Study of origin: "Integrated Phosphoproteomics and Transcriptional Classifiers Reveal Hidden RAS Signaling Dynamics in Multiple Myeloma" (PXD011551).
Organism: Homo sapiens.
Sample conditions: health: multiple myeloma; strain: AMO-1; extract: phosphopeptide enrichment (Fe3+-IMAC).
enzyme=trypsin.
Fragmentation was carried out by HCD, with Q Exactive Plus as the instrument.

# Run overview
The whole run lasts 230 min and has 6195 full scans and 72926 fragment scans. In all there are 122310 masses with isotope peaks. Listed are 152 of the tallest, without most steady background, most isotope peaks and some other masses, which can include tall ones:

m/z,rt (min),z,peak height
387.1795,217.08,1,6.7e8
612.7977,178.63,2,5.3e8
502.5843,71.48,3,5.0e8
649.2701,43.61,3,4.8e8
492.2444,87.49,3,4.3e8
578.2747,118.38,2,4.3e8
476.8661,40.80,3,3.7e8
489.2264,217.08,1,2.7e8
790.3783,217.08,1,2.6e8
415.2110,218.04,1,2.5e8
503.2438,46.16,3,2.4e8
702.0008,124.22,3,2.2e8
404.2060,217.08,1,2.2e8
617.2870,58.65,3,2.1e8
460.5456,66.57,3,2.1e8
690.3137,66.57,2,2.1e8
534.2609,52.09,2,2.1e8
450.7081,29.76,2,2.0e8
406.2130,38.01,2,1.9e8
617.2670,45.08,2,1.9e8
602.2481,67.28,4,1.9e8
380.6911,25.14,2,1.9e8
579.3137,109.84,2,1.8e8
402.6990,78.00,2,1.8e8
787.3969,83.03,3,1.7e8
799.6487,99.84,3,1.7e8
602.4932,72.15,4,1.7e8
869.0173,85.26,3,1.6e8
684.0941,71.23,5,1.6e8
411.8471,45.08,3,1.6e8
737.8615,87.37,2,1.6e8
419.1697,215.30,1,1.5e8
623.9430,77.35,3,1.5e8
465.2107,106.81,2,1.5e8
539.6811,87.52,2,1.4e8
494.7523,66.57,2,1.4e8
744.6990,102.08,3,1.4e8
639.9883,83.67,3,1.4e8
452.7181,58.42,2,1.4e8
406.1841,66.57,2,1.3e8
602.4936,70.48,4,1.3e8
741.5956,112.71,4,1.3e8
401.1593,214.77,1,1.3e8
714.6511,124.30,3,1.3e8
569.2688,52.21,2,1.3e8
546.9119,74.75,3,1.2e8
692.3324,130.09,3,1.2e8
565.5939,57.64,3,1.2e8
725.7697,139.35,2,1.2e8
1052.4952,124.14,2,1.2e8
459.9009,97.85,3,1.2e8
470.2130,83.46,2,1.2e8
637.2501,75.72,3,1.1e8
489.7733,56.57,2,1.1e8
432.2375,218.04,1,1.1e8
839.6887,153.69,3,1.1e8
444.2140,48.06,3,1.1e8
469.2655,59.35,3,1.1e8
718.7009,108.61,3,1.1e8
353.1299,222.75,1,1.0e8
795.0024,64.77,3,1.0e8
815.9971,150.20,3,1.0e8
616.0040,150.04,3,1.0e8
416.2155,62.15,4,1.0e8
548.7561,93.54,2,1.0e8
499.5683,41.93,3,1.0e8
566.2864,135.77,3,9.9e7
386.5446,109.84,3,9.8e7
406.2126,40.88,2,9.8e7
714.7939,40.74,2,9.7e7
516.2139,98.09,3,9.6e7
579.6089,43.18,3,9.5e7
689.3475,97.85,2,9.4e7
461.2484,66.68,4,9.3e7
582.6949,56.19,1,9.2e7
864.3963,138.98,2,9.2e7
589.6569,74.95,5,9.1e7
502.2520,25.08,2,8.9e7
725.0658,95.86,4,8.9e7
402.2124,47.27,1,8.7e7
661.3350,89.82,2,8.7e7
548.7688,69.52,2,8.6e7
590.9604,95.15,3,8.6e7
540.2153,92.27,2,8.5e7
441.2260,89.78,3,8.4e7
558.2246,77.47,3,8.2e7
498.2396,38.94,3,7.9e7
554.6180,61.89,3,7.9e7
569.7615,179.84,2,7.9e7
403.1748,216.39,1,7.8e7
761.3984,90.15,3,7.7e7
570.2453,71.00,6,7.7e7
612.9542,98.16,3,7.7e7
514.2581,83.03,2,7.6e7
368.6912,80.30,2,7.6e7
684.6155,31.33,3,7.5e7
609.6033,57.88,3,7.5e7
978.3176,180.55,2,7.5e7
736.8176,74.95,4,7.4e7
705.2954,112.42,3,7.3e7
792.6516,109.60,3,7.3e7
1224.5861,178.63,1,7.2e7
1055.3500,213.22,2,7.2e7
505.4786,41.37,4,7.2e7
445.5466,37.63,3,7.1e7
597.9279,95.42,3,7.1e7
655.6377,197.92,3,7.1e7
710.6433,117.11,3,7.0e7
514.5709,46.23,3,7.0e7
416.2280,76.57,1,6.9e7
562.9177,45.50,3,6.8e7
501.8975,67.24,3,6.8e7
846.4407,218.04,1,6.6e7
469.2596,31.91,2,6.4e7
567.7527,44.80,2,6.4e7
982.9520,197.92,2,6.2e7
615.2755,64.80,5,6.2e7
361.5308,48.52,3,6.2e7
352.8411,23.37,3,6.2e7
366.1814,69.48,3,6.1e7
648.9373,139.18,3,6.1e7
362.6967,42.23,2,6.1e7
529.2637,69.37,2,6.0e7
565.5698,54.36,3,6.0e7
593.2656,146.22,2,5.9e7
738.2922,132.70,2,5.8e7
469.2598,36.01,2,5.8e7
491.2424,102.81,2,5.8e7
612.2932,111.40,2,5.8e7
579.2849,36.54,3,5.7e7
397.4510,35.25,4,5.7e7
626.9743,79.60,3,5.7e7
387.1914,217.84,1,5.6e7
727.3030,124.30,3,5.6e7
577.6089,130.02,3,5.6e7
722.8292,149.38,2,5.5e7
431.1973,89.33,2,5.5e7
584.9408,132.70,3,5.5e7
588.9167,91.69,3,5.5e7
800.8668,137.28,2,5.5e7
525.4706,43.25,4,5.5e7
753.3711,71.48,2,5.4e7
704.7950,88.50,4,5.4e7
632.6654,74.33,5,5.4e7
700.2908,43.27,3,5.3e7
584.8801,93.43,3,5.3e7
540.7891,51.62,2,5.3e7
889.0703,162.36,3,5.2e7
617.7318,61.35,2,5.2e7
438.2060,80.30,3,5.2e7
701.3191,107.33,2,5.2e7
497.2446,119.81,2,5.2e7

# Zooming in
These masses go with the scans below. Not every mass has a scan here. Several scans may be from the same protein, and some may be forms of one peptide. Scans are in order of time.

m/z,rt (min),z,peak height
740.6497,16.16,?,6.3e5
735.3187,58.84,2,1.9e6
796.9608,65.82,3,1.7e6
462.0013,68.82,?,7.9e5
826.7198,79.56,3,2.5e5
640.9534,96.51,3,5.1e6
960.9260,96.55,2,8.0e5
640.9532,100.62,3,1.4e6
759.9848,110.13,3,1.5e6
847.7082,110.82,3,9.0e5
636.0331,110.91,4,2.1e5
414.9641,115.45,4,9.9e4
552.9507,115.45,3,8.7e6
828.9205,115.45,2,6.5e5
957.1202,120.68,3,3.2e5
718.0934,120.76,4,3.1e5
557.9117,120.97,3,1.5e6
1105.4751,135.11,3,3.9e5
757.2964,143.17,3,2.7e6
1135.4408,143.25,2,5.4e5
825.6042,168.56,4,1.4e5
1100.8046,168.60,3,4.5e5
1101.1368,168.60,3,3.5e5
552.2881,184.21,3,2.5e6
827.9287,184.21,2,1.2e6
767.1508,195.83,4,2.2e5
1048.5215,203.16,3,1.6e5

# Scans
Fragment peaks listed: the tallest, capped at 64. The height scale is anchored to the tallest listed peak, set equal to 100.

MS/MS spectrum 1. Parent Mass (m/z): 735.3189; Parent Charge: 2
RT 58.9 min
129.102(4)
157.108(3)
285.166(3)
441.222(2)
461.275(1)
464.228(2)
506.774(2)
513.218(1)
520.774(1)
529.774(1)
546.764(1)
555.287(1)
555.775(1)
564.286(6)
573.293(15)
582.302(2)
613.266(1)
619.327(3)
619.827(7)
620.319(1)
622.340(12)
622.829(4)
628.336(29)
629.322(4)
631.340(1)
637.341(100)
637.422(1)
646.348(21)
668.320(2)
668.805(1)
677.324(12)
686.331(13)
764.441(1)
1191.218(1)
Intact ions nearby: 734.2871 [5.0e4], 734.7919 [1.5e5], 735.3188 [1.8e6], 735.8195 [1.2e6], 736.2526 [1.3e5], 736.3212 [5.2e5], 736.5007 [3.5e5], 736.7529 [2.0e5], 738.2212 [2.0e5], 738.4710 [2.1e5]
Marked peaks: {"y4": 461.28, "y6": 764.44, "b2": 285.17, "y1-H2O": 129.10, "b4-H3PO4": 441.22, "b8-H3PO4++": 513.22, "b10-H3PO4++": 613.27, "p-H3PO4++": 686.33}
Peptide matches:
1. RQS[Phospho]SS[Phospho]RFNLSK: 0.45
2. RQSS[Phospho]S[Phospho]RFNLSK: 0.35
3. RQS[Phospho]S[Phospho]SRFNLSK: 0.05
Too few site-determining ions to place the modification firmly.

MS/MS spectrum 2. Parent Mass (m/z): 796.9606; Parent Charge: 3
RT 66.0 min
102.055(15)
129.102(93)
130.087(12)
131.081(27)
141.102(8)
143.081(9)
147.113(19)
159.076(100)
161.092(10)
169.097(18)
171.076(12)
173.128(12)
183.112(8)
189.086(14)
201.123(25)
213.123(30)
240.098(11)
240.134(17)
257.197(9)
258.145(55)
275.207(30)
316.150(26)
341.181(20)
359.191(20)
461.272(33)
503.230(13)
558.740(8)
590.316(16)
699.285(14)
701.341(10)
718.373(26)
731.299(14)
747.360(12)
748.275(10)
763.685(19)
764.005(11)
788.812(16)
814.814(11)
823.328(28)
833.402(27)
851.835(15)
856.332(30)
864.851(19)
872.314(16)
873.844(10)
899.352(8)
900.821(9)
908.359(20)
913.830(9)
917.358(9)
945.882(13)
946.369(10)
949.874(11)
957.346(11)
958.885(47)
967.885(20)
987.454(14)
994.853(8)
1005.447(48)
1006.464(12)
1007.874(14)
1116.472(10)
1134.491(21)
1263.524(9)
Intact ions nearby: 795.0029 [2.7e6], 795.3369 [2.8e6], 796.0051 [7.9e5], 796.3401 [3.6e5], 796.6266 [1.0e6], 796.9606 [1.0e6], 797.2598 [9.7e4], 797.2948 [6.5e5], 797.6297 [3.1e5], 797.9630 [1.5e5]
Marked peaks: no ion series assigned
Peptide matches: none found

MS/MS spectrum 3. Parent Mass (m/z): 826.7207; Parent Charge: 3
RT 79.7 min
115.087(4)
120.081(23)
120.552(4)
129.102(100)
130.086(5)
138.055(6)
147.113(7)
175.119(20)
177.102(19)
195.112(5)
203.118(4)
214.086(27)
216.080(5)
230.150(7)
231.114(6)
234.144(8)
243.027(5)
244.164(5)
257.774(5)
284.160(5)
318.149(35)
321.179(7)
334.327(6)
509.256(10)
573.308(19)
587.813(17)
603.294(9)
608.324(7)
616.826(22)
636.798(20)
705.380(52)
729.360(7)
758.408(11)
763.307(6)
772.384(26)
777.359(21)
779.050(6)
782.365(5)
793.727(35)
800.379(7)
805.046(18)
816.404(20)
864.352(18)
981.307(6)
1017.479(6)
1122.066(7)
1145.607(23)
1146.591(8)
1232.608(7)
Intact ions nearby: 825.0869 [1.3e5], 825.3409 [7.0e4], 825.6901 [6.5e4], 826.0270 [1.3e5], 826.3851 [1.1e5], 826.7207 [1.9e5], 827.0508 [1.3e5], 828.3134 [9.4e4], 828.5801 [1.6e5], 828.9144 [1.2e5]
Marked peaks: {"y1": 147.11, "y2": 234.14, "y3": 321.18, "y5": 509.26, "y6": 608.32, "y7": 705.38, "y11": 1145.61, "y11++": 573.31, "y12++": 616.83, "y15++": 758.41, "y21+++": 777.36, "y1-H2O": 129.10, "y1-NH3": 130.09, "y8-NH3": 816.40, "b2-CH4SO": 231.11, "b7-H3PO4": 864.35, "p-H3PO4+++": 793.73, "p-CH4SO+++": 805.05, "int(PSV)": 284.16, "immonium F": 120.08}
Peptide matches:
1. FM[Oxidation]EQSRS[Phospho]PSVSPSKQPVSTSSK with an M+1 precursor: 0.75
2. FM[Oxidation]EQS[Phospho]RSPSVSPSKQPVSTSSK with an M+1 precursor: 0.15
Too few site-determining ions to place the modification firmly.

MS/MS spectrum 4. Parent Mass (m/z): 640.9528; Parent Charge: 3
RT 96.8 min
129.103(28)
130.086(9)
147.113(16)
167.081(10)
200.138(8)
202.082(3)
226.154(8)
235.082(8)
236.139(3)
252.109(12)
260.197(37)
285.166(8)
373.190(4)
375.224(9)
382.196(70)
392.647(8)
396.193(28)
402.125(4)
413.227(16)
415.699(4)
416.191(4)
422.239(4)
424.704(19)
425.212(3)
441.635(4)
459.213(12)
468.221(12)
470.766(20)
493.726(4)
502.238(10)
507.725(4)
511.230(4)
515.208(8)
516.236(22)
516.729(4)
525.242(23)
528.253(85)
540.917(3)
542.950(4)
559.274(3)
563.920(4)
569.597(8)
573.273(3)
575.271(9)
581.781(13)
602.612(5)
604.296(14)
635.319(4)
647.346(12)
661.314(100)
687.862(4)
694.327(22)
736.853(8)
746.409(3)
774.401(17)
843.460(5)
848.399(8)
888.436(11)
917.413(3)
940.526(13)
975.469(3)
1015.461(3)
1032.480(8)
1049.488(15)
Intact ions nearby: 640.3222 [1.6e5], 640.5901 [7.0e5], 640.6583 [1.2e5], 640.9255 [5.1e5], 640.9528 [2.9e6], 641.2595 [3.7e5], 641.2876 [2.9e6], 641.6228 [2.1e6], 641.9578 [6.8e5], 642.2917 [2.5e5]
Marked peaks: {"y1": 147.11, "y2": 260.20, "y3": 375.22, "y6": 604.30, "y7": 661.31, "y8": 774.40, "y9": 888.44, "y10": 975.47, "y11": 1032.48, "b2": 285.17, "b3": 413.23, "b4": 528.25, "y1-H2O": 129.10, "y1-NH3": 130.09, "y11-NH3": 1015.46, "b3-NH3": 396.19, "b4-NH3": 511.23, "b6-H3PO4": 694.33, "b8-H3PO4": 848.40, "b8-H3PO4++": 424.70, "b9-H3PO4++": 468.22, "b10-H3PO4": 1049.49, "b10-H3PO4++": 525.24, "b11-H3PO4++": 581.78, "int(SN)": 202.08}
Peptide matches:
1. RQQDPS[Phospho]PGSNLGGGDDLK: 0.99

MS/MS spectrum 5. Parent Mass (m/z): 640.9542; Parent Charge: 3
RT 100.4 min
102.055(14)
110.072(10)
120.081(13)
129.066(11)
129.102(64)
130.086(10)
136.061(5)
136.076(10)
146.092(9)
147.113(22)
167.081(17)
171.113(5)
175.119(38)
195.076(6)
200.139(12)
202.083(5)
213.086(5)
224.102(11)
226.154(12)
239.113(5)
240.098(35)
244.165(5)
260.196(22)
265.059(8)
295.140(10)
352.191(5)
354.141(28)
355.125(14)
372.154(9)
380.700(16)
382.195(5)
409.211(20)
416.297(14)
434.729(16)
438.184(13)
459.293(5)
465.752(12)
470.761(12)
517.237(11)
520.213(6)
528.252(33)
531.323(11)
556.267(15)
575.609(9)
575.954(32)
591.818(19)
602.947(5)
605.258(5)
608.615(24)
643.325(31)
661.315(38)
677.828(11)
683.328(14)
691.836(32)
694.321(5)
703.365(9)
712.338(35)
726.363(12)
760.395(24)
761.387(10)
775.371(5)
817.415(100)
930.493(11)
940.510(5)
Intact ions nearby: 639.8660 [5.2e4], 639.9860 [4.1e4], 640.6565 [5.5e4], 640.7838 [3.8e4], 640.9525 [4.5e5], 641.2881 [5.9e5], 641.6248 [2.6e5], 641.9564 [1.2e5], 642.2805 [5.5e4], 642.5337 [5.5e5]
Marked peaks: no ion series assigned
Peptide matches: no peptide assigned

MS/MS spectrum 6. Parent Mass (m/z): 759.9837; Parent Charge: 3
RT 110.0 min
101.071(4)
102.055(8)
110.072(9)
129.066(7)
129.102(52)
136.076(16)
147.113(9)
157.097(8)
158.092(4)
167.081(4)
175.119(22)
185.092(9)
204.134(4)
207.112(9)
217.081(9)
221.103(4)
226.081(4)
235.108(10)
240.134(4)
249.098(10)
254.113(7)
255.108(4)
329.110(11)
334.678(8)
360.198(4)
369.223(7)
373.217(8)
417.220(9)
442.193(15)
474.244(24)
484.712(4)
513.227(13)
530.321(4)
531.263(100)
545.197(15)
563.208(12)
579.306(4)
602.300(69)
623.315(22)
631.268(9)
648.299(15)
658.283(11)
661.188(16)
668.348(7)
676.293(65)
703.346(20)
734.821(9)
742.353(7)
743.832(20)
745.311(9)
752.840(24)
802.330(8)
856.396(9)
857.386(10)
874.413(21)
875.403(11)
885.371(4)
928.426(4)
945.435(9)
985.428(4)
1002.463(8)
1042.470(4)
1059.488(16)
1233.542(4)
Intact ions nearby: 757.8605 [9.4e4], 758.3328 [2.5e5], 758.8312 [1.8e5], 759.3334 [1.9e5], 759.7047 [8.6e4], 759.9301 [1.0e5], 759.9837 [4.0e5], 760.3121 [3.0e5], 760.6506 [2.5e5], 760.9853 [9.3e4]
Marked peaks: {"y1": 175.12, "y4": 360.20, "y5": 417.22, "y6": 474.24, "y7": 531.26, "y8": 602.30, "y9": 703.35, "y11": 874.41, "y13": 1002.46, "y14": 1059.49, "y16": 1233.54, "y19++": 752.84, "b2": 235.11, "b6": 661.19, "y1-NH3": 158.09, "y10-H2O": 742.35, "y11-H2O": 856.40, "y11-NH3": 857.39, "y12-NH3": 928.43, "y14-NH3": 1042.47, "y19-H2O++": 743.83, "b6-H3PO4": 563.21, "b7-H3PO4": 676.29, "a2": 207.11, "int(GA-CO)": 101.07, "int(GA)": 129.07, "int(PS-CO)": 157.10, "int(PS-H2O)": 167.08, "int(PS)": 185.09, "immonium Y": 136.08}
Peptide matches:
1. AYS[Phospho]GSDLPSSSSGGANGTAGGGGGAR: 0.55
2. AYSGS[Phospho]DLPSSSSGGANGTAGGGGGAR: 0.40
Too few site-determining ions to place the modification firmly.

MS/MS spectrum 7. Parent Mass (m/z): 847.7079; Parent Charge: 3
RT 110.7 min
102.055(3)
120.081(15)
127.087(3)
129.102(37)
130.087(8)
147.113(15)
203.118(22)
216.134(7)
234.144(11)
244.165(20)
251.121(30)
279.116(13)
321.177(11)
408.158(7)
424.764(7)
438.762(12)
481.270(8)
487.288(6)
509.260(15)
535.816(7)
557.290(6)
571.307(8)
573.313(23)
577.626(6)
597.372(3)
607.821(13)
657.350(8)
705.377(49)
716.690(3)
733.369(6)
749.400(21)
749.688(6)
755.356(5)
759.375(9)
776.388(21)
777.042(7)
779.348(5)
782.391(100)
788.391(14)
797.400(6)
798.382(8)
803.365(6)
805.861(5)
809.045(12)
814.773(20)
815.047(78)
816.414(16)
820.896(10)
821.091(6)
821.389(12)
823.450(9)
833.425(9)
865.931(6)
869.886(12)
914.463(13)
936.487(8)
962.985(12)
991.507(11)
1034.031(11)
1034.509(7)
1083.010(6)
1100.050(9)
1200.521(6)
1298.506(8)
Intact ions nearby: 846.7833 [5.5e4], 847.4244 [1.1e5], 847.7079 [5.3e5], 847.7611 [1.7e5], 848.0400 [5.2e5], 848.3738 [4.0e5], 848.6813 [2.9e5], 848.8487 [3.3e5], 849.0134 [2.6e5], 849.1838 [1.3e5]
Marked peaks: {"y1": 147.11, "y2": 234.14, "y3": 321.18, "y5": 509.26, "y7": 705.38, "y8": 833.43, "y9++": 481.27, "y11++": 573.31, "y15++": 798.38, "b2": 279.12, "b3": 408.16, "b6": 779.35, "y1-H2O": 129.10, "y1-NH3": 130.09, "y2-H2O": 216.13, "y8-NH3": 816.41, "y12-H3PO4++": 607.82, "y13-H3PO4++": 657.35, "y15-H3PO4++": 749.40, "y20-H3PO4++": 1083.01, "b11-H3PO4": 1298.51, "b14-H3PO4++": 805.86, "b15-H3PO4++": 869.89, "a2": 251.12, "p-H3PO4+++": 815.05, "immonium E": 102.06, "immonium F": 120.08}
Peptide matches:
1. FMEQSRS[Phospho]PSVS[Phospho]PSKQPVSTSSK: 0.90

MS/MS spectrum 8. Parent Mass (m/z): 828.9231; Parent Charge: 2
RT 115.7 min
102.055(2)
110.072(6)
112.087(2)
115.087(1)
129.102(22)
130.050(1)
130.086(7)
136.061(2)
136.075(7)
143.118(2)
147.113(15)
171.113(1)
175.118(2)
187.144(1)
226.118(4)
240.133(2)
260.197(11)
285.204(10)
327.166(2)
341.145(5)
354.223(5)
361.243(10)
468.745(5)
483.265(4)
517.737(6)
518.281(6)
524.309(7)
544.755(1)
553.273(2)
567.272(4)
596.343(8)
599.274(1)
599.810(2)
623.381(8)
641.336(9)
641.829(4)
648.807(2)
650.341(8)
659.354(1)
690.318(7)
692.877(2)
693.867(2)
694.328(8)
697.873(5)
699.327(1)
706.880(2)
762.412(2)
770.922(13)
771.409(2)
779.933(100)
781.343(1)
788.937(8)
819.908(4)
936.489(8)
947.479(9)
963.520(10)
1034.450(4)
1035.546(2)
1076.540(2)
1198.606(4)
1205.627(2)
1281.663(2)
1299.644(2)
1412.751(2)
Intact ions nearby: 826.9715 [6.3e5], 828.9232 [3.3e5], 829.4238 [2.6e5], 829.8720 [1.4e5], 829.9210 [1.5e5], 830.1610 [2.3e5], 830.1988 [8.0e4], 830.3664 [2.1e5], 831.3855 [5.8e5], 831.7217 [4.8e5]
Marked peaks: {"y1": 147.11, "y2": 260.20, "y3": 361.24, "y4": 524.31, "y5": 623.38, "y8": 963.52, "b2": 285.20, "b5": 694.33, "b8++": 517.74, "b9++": 567.27, "b10++": 648.81, "b11++": 699.33, "y1-H2O": 129.10, "y1-NH3": 130.09, "b3-H3PO4": 354.22, "b4-H3PO4": 483.27, "b8-H3PO4": 936.49, "b8-H3PO4++": 468.75, "b9-H3PO4++": 518.28, "b10-H3PO4++": 599.81, "b11-H3PO4++": 650.34, "b11-H2O++": 690.32, "b12-H3PO4": 1412.75, "b12-H3PO4++": 706.88, "p-H3PO4++": 779.93, "p-H2O++": 819.91, "int(PQ)": 226.12, "int(PQD)": 341.15, "immonium E": 102.06, "immonium R-NH3": 112.09, "immonium Y": 136.08}
Peptide matches:
1. RKS[Phospho]ELPQDVYTIK: 0.99

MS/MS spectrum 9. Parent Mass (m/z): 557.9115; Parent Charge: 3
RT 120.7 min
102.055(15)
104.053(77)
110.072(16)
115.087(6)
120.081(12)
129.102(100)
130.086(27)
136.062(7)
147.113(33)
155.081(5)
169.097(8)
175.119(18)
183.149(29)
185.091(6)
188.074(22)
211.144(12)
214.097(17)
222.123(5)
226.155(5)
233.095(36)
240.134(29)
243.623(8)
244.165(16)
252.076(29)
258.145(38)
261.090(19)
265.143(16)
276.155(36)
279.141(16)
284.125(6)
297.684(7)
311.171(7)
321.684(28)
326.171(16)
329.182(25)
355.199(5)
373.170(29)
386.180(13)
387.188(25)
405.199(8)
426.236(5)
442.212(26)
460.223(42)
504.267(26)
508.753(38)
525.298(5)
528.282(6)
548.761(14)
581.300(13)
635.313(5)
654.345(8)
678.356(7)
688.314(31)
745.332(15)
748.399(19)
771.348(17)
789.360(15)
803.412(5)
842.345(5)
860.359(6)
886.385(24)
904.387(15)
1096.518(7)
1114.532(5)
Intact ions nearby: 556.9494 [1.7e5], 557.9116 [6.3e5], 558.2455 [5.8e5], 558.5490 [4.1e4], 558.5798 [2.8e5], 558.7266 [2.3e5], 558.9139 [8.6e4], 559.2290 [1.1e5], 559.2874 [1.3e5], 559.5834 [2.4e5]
Marked peaks: {"y1": 147.11, "y2": 276.16, "y3": 405.20, "y4": 504.27, "b2": 261.09, "b4": 460.22, "b5++": 279.14, "y1-H2O": 129.10, "y1-NH3": 130.09, "y2-H2O": 258.15, "y3-H2O": 387.19, "y6-H3PO4": 688.31, "y7-H3PO4": 789.36, "y8-H3PO4": 904.39, "y10-H3PO4": 1114.53, "b4-H2O": 442.21, "a2": 233.10, "int(EKA-H2O)": 311.17, "int(PID)": 326.17, "int(EKA)": 329.18, "int(EKAP)": 426.24, "immonium E": 102.06, "immonium M": 104.05}
Peptide matches:
1. MEKAPIDTS[Phospho]DVEEK: 0.80
2. MEKAPIDT[Phospho]SDVEEK: 0.20
Too few site-determining ions to place the modification firmly.

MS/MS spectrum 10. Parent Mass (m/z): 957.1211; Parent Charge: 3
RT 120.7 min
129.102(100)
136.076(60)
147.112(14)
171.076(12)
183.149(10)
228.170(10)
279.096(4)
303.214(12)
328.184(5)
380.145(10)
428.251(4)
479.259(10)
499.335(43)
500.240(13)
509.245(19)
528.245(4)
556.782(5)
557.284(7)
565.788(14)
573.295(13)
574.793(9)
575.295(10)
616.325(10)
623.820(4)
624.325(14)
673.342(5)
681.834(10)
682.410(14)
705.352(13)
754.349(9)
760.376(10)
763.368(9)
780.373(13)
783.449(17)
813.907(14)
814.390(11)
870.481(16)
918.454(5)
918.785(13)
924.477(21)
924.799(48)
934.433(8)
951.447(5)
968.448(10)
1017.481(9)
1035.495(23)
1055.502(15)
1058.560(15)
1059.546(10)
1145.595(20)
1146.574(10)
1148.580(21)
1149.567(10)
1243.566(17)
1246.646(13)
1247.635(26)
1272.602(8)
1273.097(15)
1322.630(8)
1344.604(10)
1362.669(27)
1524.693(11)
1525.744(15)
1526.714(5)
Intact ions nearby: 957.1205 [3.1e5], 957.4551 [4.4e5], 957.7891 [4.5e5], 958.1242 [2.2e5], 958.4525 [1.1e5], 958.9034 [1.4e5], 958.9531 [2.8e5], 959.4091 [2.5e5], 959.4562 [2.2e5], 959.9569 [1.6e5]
Marked peaks: {"y1": 147.11, "y2": 303.21, "y4": 499.34, "y7": 780.37, "y9": 968.45, "y10": 1055.50, "y10++": 528.25, "y12": 1243.57, "y13": 1344.60, "y14++": 754.35, "b2": 228.17, "b6": 616.33, "b7": 673.34, "b8": 760.38, "b10": 934.43, "b11": 1035.50, "b12": 1148.58, "b12++": 574.79, "b13": 1247.64, "b13++": 624.33, "b14": 1362.67, "b14++": 681.83, "b15": 1525.74, "b15++": 763.37, "b16++": 813.91, "b19++": 951.45, "y1-H2O": 129.10, "y6-H2O": 705.35, "y7-H3PO4": 682.41, "y8-H3PO4": 783.45, "y9-H3PO4": 870.48, "y10-H3PO4++": 479.26, "y11-H3PO4": 1058.56, "y12-H3PO4": 1145.60, "y12-H3PO4++": 573.30, "y13-H3PO4": 1246.65, "y13-H3PO4++": 623.82, "y26-H3PO4++": 1272.60, "b11-H2O": 1017.48, "b11-H2O++": 509.25, "b12-H2O++": 565.79, "p-H3PO4+++": 924.48, "int(DY)": 279.10, "int(LVD)": 328.18, "int(DYT)": 380.15, "immonium Y": 136.08, "b12++ M+1": 575.30, "y26-H3PO4++ M+1": 1273.10}
Peptide matches:
1. KVTGTEGSSSTLVDYTSTSSTGGS[Phospho]PVRK: 0.99

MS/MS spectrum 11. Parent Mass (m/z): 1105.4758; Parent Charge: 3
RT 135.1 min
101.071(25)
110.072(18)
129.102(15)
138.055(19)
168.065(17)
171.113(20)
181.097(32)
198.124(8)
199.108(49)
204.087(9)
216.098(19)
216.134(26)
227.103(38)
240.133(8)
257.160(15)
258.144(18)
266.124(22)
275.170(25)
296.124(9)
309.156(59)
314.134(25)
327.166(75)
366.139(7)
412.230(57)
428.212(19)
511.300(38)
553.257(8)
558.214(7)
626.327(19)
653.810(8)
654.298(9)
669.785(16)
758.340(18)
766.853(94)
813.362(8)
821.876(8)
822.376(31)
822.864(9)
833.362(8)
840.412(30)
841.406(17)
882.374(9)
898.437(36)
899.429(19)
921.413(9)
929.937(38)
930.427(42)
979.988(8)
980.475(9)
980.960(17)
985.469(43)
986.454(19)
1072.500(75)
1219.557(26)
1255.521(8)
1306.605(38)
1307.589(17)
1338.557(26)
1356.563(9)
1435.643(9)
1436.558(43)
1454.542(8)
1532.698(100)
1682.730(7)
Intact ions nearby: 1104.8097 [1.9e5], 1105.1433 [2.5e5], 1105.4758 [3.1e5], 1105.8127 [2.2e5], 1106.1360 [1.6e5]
Marked peaks: {"y2": 275.17, "y3": 412.23, "y4": 511.30, "y5": 626.33, "y7": 841.41, "y8": 898.44, "y9": 985.47, "y10": 1072.50, "y11": 1219.56, "y12": 1306.61, "y12++": 653.81, "y13": 1435.64, "y14": 1532.70, "y14++": 766.85, "y17++": 929.94, "b2": 216.10, "b13": 1454.54, "y1-H2O": 129.10, "y2-H2O": 257.16, "y2-NH3": 258.14, "y14-NH3++": 758.34, "y15-H2O++": 821.88, "y15-NH3++": 822.38, "y17-NH3++": 921.41, "b6-H3PO4": 558.21, "b12-H3PO4": 1255.52, "b13-H3PO4": 1356.56, "b13-H2O": 1436.56, "b16-H3PO4": 1682.73, "int(TP-CO)": 171.11, "int(TP-H2O)": 181.10, "int(TP)": 199.11, "int(PE)": 227.10, "int(HQ)": 266.12, "int(PES-H2O)": 296.12, "int(PTQ-H2O)": 309.16, "int(PES)": 314.13, "int(PTQ)": 327.17, "int(TPTQ)": 428.21, "int(PTQPE)": 553.26, "immonium Q": 101.07, "immonium H": 110.07}
Peptide matches:
1. TNSDS[Phospho]ALHQSTMTPTQPESFSSGSQDVHQK with an M+2 precursor: 0.30
2. TNS[Phospho]DSALHQSTMTPTQPESFSSGSQDVHQK with an M+2 precursor: 0.30
3. TNSDSALHQS[Phospho]TMTPTQPESFSSGSQDVHQK with an M+2 precursor: 0.15
4. TNSDSALHQSTMT[Phospho]PTQPESFSSGSQDVHQK with an M+2 precursor: 0.10
Too few site-determining ions to place the modification firmly.

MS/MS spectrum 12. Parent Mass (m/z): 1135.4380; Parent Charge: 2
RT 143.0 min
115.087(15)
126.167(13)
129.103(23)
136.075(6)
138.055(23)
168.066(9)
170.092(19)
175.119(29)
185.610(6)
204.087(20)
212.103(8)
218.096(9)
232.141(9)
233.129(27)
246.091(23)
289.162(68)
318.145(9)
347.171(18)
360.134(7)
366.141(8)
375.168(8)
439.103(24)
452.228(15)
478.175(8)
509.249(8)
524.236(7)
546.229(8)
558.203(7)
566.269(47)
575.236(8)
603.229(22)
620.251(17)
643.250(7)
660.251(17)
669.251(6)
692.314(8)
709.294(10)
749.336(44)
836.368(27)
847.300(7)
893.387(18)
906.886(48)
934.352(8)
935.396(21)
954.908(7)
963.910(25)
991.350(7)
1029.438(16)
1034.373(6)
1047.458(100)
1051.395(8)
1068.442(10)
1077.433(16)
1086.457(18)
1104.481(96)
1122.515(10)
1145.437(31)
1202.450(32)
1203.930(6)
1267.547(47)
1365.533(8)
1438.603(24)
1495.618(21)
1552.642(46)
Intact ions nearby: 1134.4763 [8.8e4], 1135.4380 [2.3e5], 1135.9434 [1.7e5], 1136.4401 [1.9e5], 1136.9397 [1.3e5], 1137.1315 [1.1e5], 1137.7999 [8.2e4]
Marked peaks: {"y1": 175.12, "y2": 232.14, "y3": 289.16, "y4": 452.23, "y5": 509.25, "y6": 566.27, "y9": 847.30, "y10": 934.35, "y13": 1145.44, "y14": 1202.45, "y15": 1365.53, "b2": 246.09, "b4": 360.13, "b6": 620.25, "y8-H3PO4": 692.31, "y9-H3PO4": 749.34, "y10-H3PO4": 836.37, "y11-H3PO4": 893.39, "y13-H3PO4": 1047.46, "y13-H3PO4++": 524.24, "y14-H3PO4": 1104.48, "y15-H3PO4": 1267.55, "y17-H3PO4": 1438.60, "y18-H3PO4": 1495.62, "y19-H3PO4": 1552.64, "y21-H3PO4++": 906.89, "y22-H3PO4++": 935.40, "y23-H3PO4++": 963.91, "y24-H3PO4++": 1029.44, "b6-NH3": 603.23, "b7-NH3": 660.25, "b11-NH3": 1051.40, "a2": 218.10, "p-H3PO4++": 1086.46, "int(GGP)": 212.10, "int(GPY)": 318.15, "int(GGPY)": 375.17, "int(PYGGGN)": 546.23, "immonium Y": 136.08}
Peptide matches:
1. NMGGPYGGGNYGPGGSGGS[Phospho]GGYGGR: 0.99

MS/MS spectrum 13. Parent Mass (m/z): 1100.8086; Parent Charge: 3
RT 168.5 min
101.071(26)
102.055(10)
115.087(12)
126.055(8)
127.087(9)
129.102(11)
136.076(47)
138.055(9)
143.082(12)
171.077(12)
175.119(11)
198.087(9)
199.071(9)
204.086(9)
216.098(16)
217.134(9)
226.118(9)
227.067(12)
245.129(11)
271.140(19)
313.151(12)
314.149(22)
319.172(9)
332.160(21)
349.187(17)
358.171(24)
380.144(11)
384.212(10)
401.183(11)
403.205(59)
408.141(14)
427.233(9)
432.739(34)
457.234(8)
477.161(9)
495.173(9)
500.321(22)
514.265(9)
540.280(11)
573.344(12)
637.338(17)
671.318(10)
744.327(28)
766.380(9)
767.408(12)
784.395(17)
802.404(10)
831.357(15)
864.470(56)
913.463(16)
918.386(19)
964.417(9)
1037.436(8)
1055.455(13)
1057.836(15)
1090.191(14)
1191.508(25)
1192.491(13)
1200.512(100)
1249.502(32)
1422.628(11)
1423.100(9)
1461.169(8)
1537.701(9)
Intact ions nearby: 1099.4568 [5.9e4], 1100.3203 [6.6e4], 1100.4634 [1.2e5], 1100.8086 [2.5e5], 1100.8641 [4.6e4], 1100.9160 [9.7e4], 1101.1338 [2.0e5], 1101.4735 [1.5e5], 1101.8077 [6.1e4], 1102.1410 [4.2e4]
Marked peaks: {"y1": 175.12, "y5": 403.21, "y8": 744.33, "y9": 831.36, "y10": 918.39, "y11": 1055.46, "y25++": 1249.50, "y28++": 1423.10, "b2": 143.08, "b3": 271.14, "b4": 358.17, "b8": 802.40, "b23++": 1191.51, "y11-H2O": 1037.44, "y20-H3PO4++": 964.42, "y25-H3PO4++": 1200.51, "y29-H3PO4++": 1422.63, "b7-H2O": 671.32, "b8-H2O": 784.40, "a2": 115.09, "int(QS-H2O)": 198.09, "int(QS)": 216.10, "int(PF-CO)": 217.13, "int(PF)": 245.13, "int(QSP)": 313.15, "int(SPF-H2O)": 314.15, "int(SPF)": 332.16, "immonium Q": 101.07, "immonium E": 102.06, "immonium Y": 136.08}
Peptide matches:
1. AAQSPFSIPNSSSGPYGSQDS[Phospho]VHSSPEDGGGGR with an M+1 precursor: 0.45
2. AAQSPFSIPNSSSGPYGS[Phospho]QDSVHSSPEDGGGGR with an M+1 precursor: 0.30
Too few site-determining ions to place the modification firmly.

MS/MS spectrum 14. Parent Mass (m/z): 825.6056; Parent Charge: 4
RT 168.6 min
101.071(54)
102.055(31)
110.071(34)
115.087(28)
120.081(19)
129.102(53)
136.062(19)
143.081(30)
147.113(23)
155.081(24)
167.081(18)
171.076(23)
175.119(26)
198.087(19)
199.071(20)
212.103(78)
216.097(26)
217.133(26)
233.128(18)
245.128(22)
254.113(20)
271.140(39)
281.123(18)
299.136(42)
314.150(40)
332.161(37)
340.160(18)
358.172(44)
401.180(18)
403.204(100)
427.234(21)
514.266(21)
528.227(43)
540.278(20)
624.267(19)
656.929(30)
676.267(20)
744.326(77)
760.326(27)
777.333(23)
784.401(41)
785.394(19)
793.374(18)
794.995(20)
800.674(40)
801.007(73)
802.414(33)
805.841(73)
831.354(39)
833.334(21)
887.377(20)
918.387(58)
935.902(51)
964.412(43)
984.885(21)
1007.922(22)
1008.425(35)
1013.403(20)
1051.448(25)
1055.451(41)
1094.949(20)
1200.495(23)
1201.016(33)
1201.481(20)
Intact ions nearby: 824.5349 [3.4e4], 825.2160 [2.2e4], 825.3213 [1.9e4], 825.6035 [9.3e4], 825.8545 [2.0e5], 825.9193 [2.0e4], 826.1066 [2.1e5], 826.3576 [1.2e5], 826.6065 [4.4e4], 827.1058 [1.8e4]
Marked peaks: {"y1": 175.12, "y5": 403.20, "y8": 744.33, "y9": 831.35, "y10": 918.39, "y11": 1055.45, "y11++": 528.23, "y19++": 984.89, "y19+++": 656.93, "y20++": 1013.40, "y25+++": 833.33, "b2": 143.08, "b3": 271.14, "b4": 358.17, "b8": 802.41, "y16-H3PO4++": 777.33, "y17-H3PO4++": 805.84, "y18-H3PO4++": 887.38, "y19-H3PO4++": 935.90, "y20-H3PO4++": 964.41, "y21-H3PO4++": 1007.92, "y22-H3PO4++": 1051.45, "y23-H3PO4++": 1094.95, "y25-H3PO4++": 1200.50, "b3-NH3": 254.11, "b4-H2O": 340.16, "b8-H2O": 784.40, "a2": 115.09, "int(GP)": 155.08, "int(QS-H2O)": 198.09, "int(PN)": 212.10, "int(QS)": 216.10, "int(PF-CO)": 217.13, "int(PF)": 245.13, "int(PNS-H2O)": 281.12, "int(PNS)": 299.14, "int(SPF-H2O)": 314.15, "int(SPF)": 332.16, "immonium Q": 101.07, "immonium E": 102.06, "immonium H": 110.07, "immonium F": 120.08, "y21-H3PO4++ M+1": 1008.43}
Peptide matches:
1. AAQSPFSIPNSSSGPYGS[Phospho]QDSVHSSPEDGGGGR: 0.80
2. AAQSPFSIPNSSSGPYGSQDS[Phospho]VHSSPEDGGGGR: 0.20
Too few site-determining ions to place the modification firmly.

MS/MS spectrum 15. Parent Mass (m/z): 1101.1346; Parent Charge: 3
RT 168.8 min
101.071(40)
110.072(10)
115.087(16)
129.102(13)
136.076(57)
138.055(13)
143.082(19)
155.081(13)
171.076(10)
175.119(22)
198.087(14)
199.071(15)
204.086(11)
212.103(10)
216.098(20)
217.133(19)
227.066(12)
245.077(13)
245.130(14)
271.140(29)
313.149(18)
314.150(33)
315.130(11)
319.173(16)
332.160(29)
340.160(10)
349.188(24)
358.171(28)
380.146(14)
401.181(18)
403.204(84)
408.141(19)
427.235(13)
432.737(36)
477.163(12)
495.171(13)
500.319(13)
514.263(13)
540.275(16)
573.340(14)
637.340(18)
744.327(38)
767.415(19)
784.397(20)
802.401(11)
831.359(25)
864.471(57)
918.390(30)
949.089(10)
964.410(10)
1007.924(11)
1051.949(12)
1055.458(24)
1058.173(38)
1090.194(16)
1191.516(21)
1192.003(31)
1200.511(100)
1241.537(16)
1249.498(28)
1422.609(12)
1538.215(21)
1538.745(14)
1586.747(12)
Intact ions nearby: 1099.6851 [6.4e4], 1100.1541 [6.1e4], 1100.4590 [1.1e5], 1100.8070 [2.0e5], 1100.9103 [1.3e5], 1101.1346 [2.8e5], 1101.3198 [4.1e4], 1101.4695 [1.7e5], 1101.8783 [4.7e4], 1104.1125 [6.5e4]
Marked peaks: {"y1": 175.12, "y5": 403.20, "y8": 744.33, "y9": 831.36, "y10": 918.39, "y11": 1055.46, "y25++": 1249.50, "b2": 143.08, "b3": 271.14, "b4": 358.17, "b23++": 1191.52, "y20-H3PO4++": 964.41, "y21-H3PO4++": 1007.92, "y25-H3PO4++": 1200.51, "b4-H2O": 340.16, "b8-H2O": 784.40, "a2": 115.09, "int(GP)": 155.08, "int(QS-H2O)": 198.09, "int(PN)": 212.10, "int(QS)": 216.10, "int(PF-CO)": 217.13, "int(ED-H2O)": 227.07, "int(ED)": 245.08, "int(PF)": 245.13, "int(QSP)": 313.15, "int(SPF-H2O)": 314.15, "int(SPF)": 332.16, "immonium Q": 101.07, "immonium H": 110.07, "immonium Y": 136.08}
Peptide matches:
1. AAQSPFSIPNSSSGPYGS[Phospho]QDSVHSSPEDGGGGR with an M+2 precursor: 0.65
2. AAQSPFSIPNSSSGPYGSQDS[Phospho]VHSSPEDGGGGR with an M+2 precursor: 0.20
Too few site-determining ions to place the modification firmly.

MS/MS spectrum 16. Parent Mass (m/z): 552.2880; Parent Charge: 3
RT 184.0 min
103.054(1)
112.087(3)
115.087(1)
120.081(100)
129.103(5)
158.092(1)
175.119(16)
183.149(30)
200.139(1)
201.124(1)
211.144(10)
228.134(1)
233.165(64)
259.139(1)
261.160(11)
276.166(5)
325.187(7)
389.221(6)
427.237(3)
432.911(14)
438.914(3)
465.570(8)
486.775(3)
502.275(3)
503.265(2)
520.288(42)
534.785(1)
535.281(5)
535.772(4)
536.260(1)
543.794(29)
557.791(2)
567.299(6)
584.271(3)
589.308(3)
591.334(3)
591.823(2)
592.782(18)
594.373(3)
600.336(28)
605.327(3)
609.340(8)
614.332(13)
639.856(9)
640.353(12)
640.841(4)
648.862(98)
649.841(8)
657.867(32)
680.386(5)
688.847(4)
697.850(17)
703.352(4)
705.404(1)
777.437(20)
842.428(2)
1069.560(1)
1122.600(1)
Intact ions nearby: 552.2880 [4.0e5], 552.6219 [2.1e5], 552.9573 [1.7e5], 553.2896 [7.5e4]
Marked peaks: {"y1": 175.12, "y2": 276.17, "y4": 520.29, "y9++": 592.78, "y11++": 697.85, "y11+++": 465.57, "b2": 261.16, "y1-NH3": 158.09, "y2-NH3": 259.14, "y4-H2O": 502.28, "y4-NH3": 503.27, "y5-H3PO4": 589.31, "y6-H3PO4": 703.35, "y8-H3PO4++": 486.78, "y9-H3PO4++": 543.79, "y9-NH3++": 584.27, "y10-H3PO4++": 600.34, "y11-H3PO4++": 648.86, "y11-H2O++": 688.85, "y12-H3PO4++": 705.40, "a2": 233.17, "int(LP-CO)": 183.15, "int(LN-CO)": 200.14, "int(LP)": 211.14, "int(LN)": 228.13, "int(PLN)": 325.19, "int(PLNIR)": 594.37, "immonium R-NH3": 112.09, "immonium F": 120.08}
Peptide matches:
1. FLPLNIRNS[Phospho]PFTR: 0.99

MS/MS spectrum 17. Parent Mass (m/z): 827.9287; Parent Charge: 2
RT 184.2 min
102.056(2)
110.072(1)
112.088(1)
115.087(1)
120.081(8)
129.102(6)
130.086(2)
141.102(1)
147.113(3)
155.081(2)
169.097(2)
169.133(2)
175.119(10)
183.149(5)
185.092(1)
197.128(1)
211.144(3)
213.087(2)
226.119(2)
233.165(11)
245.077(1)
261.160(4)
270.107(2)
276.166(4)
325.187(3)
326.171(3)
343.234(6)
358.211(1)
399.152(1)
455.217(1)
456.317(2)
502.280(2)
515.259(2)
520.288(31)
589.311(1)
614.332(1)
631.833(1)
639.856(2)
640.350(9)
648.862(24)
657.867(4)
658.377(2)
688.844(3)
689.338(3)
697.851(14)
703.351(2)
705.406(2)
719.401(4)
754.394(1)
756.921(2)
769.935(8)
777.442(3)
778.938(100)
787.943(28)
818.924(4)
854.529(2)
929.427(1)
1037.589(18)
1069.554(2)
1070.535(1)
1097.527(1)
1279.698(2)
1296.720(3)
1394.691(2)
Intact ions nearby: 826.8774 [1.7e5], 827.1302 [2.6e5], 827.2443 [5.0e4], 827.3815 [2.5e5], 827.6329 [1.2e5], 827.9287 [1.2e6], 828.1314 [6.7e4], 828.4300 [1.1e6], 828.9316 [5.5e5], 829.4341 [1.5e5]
Same neutral mass as scan 16, at another charge and at about the same time. Recurring here: that scan's b2, y1, y2, y4 and y11++.
Marked peaks: {"y1": 175.12, "y2": 276.17, "y4": 520.29, "y11": 1394.69, "y11++": 697.85, "y12++": 754.39, "b2": 261.16, "b3": 358.21, "b7": 854.53, "y4-H2O": 502.28, "y5-H3PO4": 589.31, "y6-H3PO4": 703.35, "y11-H3PO4": 1296.72, "y11-H3PO4++": 648.86, "y11-H2O++": 688.84, "y11-NH3++": 689.34, "y12-H3PO4++": 705.41, "b9-H3PO4": 1037.59, "a2": 233.17, "p-H3PO4++": 778.94, "p-H2O++": 818.92, "int(LP-CO)": 183.15, "int(LP)": 211.14, "int(PLN)": 325.19, "immonium R-NH3": 112.09, "immonium F": 120.08}
Peptide matches:
1. FLPLNIRNS[Phospho]PFTR: 0.99

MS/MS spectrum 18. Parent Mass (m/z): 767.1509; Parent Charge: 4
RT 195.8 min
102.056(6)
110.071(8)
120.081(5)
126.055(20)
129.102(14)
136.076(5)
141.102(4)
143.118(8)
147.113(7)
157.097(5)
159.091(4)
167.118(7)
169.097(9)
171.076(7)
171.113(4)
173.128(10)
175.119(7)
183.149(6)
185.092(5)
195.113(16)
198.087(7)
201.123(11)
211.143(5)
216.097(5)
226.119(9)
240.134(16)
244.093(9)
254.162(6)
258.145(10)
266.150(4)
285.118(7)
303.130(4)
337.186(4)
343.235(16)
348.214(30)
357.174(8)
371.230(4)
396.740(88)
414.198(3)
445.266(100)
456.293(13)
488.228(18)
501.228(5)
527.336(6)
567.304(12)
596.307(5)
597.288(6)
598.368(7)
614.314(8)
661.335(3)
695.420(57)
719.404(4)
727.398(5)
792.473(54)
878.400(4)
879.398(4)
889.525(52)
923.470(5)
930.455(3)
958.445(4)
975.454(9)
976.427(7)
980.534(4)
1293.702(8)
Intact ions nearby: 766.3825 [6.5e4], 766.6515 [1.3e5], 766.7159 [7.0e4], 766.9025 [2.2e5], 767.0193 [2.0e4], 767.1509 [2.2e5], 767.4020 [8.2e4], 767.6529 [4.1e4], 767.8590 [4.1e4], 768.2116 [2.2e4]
Marked peaks: {"y1": 175.12, "y4": 456.29, "y6": 598.37, "y7": 695.42, "y7++": 348.21, "y8": 792.47, "y8++": 396.74, "y9": 889.53, "y9++": 445.27, "b2": 201.12, "b3": 258.15, "b4": 371.23, "b6": 614.31, "b7": 727.40, "b3-H2O": 240.13, "b6-H2O": 596.31, "b6-NH3": 597.29, "b12-H3PO4": 1293.70, "a2": 173.13, "a4": 343.24, "int(PA-CO)": 141.10, "int(GI-CO)": 143.12, "int(SP-CO)": 157.10, "int(PP-CO)": 167.12, "int(PA)": 169.10, "int(GI)": 171.11, "int(IP-CO)": 183.15, "int(SP)": 185.09, "int(PP)": 195.11, "int(NT-H2O)": 198.09, "int(IP)": 211.14, "int(NT)": 216.10, "int(NE)": 244.09, "int(PR)": 254.16, "int(PPA)": 266.15, "int(TSN-H2O)": 285.12, "int(TSN)": 303.13, "int(PPAA)": 337.19, "int(INE)": 357.17, "int(GINE)": 414.20, "immonium E": 102.06, "immonium F": 120.08}
Peptide matches:
1. LSGINEIPRPFS[Phospho]PPVTSNTSPPPAAPLAR with an M+2 precursor: 0.75
2. LSGINEIPRPFSPPVTSNTS[Phospho]PPPAAPLAR with an M+2 precursor: 0.10
3. LSGINEIPRPFSPPVTS[Phospho]NTSPPPAAPLAR with an M+2 precursor: 0.05
Too few site-determining ions to place the modification firmly.

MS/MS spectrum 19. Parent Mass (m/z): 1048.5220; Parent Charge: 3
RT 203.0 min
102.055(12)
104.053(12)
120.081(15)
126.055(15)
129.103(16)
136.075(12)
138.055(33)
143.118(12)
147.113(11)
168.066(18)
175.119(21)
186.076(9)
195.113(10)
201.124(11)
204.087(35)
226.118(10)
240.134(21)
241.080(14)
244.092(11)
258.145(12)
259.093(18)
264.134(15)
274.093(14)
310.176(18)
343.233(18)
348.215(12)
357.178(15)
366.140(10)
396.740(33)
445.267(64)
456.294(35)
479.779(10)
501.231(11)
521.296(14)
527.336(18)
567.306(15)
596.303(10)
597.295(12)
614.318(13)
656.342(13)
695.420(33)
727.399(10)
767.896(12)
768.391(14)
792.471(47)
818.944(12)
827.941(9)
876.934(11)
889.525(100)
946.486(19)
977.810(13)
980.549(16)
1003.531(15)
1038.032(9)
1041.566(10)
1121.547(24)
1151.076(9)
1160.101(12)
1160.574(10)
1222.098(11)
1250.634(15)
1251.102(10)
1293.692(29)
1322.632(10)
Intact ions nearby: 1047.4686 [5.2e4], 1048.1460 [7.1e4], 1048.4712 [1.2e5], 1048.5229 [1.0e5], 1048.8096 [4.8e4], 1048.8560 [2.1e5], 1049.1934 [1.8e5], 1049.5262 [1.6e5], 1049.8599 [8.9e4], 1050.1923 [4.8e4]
Marked peaks: {"y1": 175.12, "y4": 456.29, "y5": 527.34, "y7": 695.42, "y7++": 348.22, "y8": 792.47, "y8++": 396.74, "y9": 889.53, "y9++": 445.27, "y17++": 876.93, "b2": 201.12, "b3": 258.15, "b6": 614.32, "b7": 727.40, "b9": 980.55, "y10-H3PO4++": 479.78, "b3-H2O": 240.13, "b6-H2O": 596.30, "b6-NH3": 597.30, "b12-H3PO4": 1293.69, "int(PP)": 195.11, "int(NE)": 244.09, "int(INE)": 357.18, "immonium E": 102.06, "immonium F": 120.08}
Peptide matches:
1. LSGINEIPRPFS[Phospho]PPVTSNTS[Phospho]PPPAAPLAR: 0.55
2. LSGINEIPRPFS[Phospho]PPVTS[Phospho]NTSPPPAAPLAR: 0.15
3. LSGINEIPRPFS[Phospho]PPVT[Phospho]SNTSPPPAAPLAR: 0.10
Too few site-determining ions to place the modification firmly.

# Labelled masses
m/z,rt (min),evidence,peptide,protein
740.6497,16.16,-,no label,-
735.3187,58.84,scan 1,RQS[Phospho]SS[Phospho]RFNLSK (site uncertain),PPP2R5D
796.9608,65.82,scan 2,no label,-
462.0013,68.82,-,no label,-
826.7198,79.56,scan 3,FM[Oxidation]EQSRS[Phospho]PSVSPSKQPVSTSSK with an M+1 precursor (site uncertain),VPS50
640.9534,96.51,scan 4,RQQDPS[Phospho]PGSNLGGGDDLK,CBFB
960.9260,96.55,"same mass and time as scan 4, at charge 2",RQQDPS[Phospho]PGSNLGGGDDLK,CBFB
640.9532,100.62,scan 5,no label,-
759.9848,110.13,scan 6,AYS[Phospho]GSDLPSSSSGGANGTAGGGGGAR (site uncertain),ZNRF2
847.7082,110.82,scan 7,FMEQSRS[Phospho]PSVS[Phospho]PSKQPVSTSSK,VPS50
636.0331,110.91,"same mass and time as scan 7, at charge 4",FMEQSRS[Phospho]PSVS[Phospho]PSKQPVSTSSK,VPS50
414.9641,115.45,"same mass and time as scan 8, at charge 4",RKS[Phospho]ELPQDVYTIK,PPP2R5D
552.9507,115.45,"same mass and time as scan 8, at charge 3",RKS[Phospho]ELPQDVYTIK,PPP2R5D
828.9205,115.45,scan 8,RKS[Phospho]ELPQDVYTIK,PPP2R5D
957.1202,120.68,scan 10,KVTGTEGSSSTLVDYTSTSSTGGS[Phospho]PVRK,RBBP6
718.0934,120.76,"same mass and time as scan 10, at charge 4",KVTGTEGSSSTLVDYTSTSSTGGS[Phospho]PVRK,RBBP6
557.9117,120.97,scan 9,MEKAPIDTS[Phospho]DVEEK (site uncertain),EXOSC9
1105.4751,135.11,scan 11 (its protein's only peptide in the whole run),TNSDS[Phospho]ALHQSTMTPTQPESFSSGSQDVHQK with an M+2 precursor (site uncertain),CRTC1 (rests on one peptide)
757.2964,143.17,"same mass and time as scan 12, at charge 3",NMGGPYGGGNYGPGGSGGS[Phospho]GGYGGR,HNRNPA2B1
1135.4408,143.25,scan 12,NMGGPYGGGNYGPGGSGGS[Phospho]GGYGGR,HNRNPA2B1
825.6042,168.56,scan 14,AAQSPFSIPNSSSGPYGS[Phospho]QDSVHSSPEDGGGGR (site uncertain),ZNRF2
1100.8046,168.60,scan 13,AAQSPFSIPNSSSGPYGSQDS[Phospho]VHSSPEDGGGGR with an M+1 precursor (only a guess),"ZNRF2, if the peptide is right"
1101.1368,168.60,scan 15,AAQSPFSIPNSSSGPYGS[Phospho]QDSVHSSPEDGGGGR with an M+2 precursor (site uncertain),ZNRF2
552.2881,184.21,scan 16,FLPLNIRNS[Phospho]PFTR,RBBP6
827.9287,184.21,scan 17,FLPLNIRNS[Phospho]PFTR,RBBP6
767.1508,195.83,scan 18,LSGINEIPRPFS[Phospho]PPVTSNTSPPPAAPLAR with an M+2 precursor (site uncertain),FCHO2
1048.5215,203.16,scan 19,LSGINEIPRPFS[Phospho]PPVTSNTS[Phospho]PPPAAPLAR (site uncertain),FCHO2

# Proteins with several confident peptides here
- Scans 1 and 8: 2 peptides of Serine/threonine-protein phosphatase 2A 56 kDa regulatory subunit delta isoform (PPP2R5D, Q14738). These scans cover residues 86-96 and 571-583 of its 602 residues.
- Scans 6, 14 and 15: 2 peptides of E3 ubiquitin-protein ligase ZNRF2 (ZNRF2, Q8NHG8). These scans cover residues 17-42 and 96-128 of its 242 residues. Scan 13 may belong here too.
- Scans 10, 16 and 17: 2 peptides of E3 ubiquitin-protein ligase RBBP6 (RBBP6, Q7Z6E9). These scans cover residues 865-877 and 1254-1281 of its 1792 residues.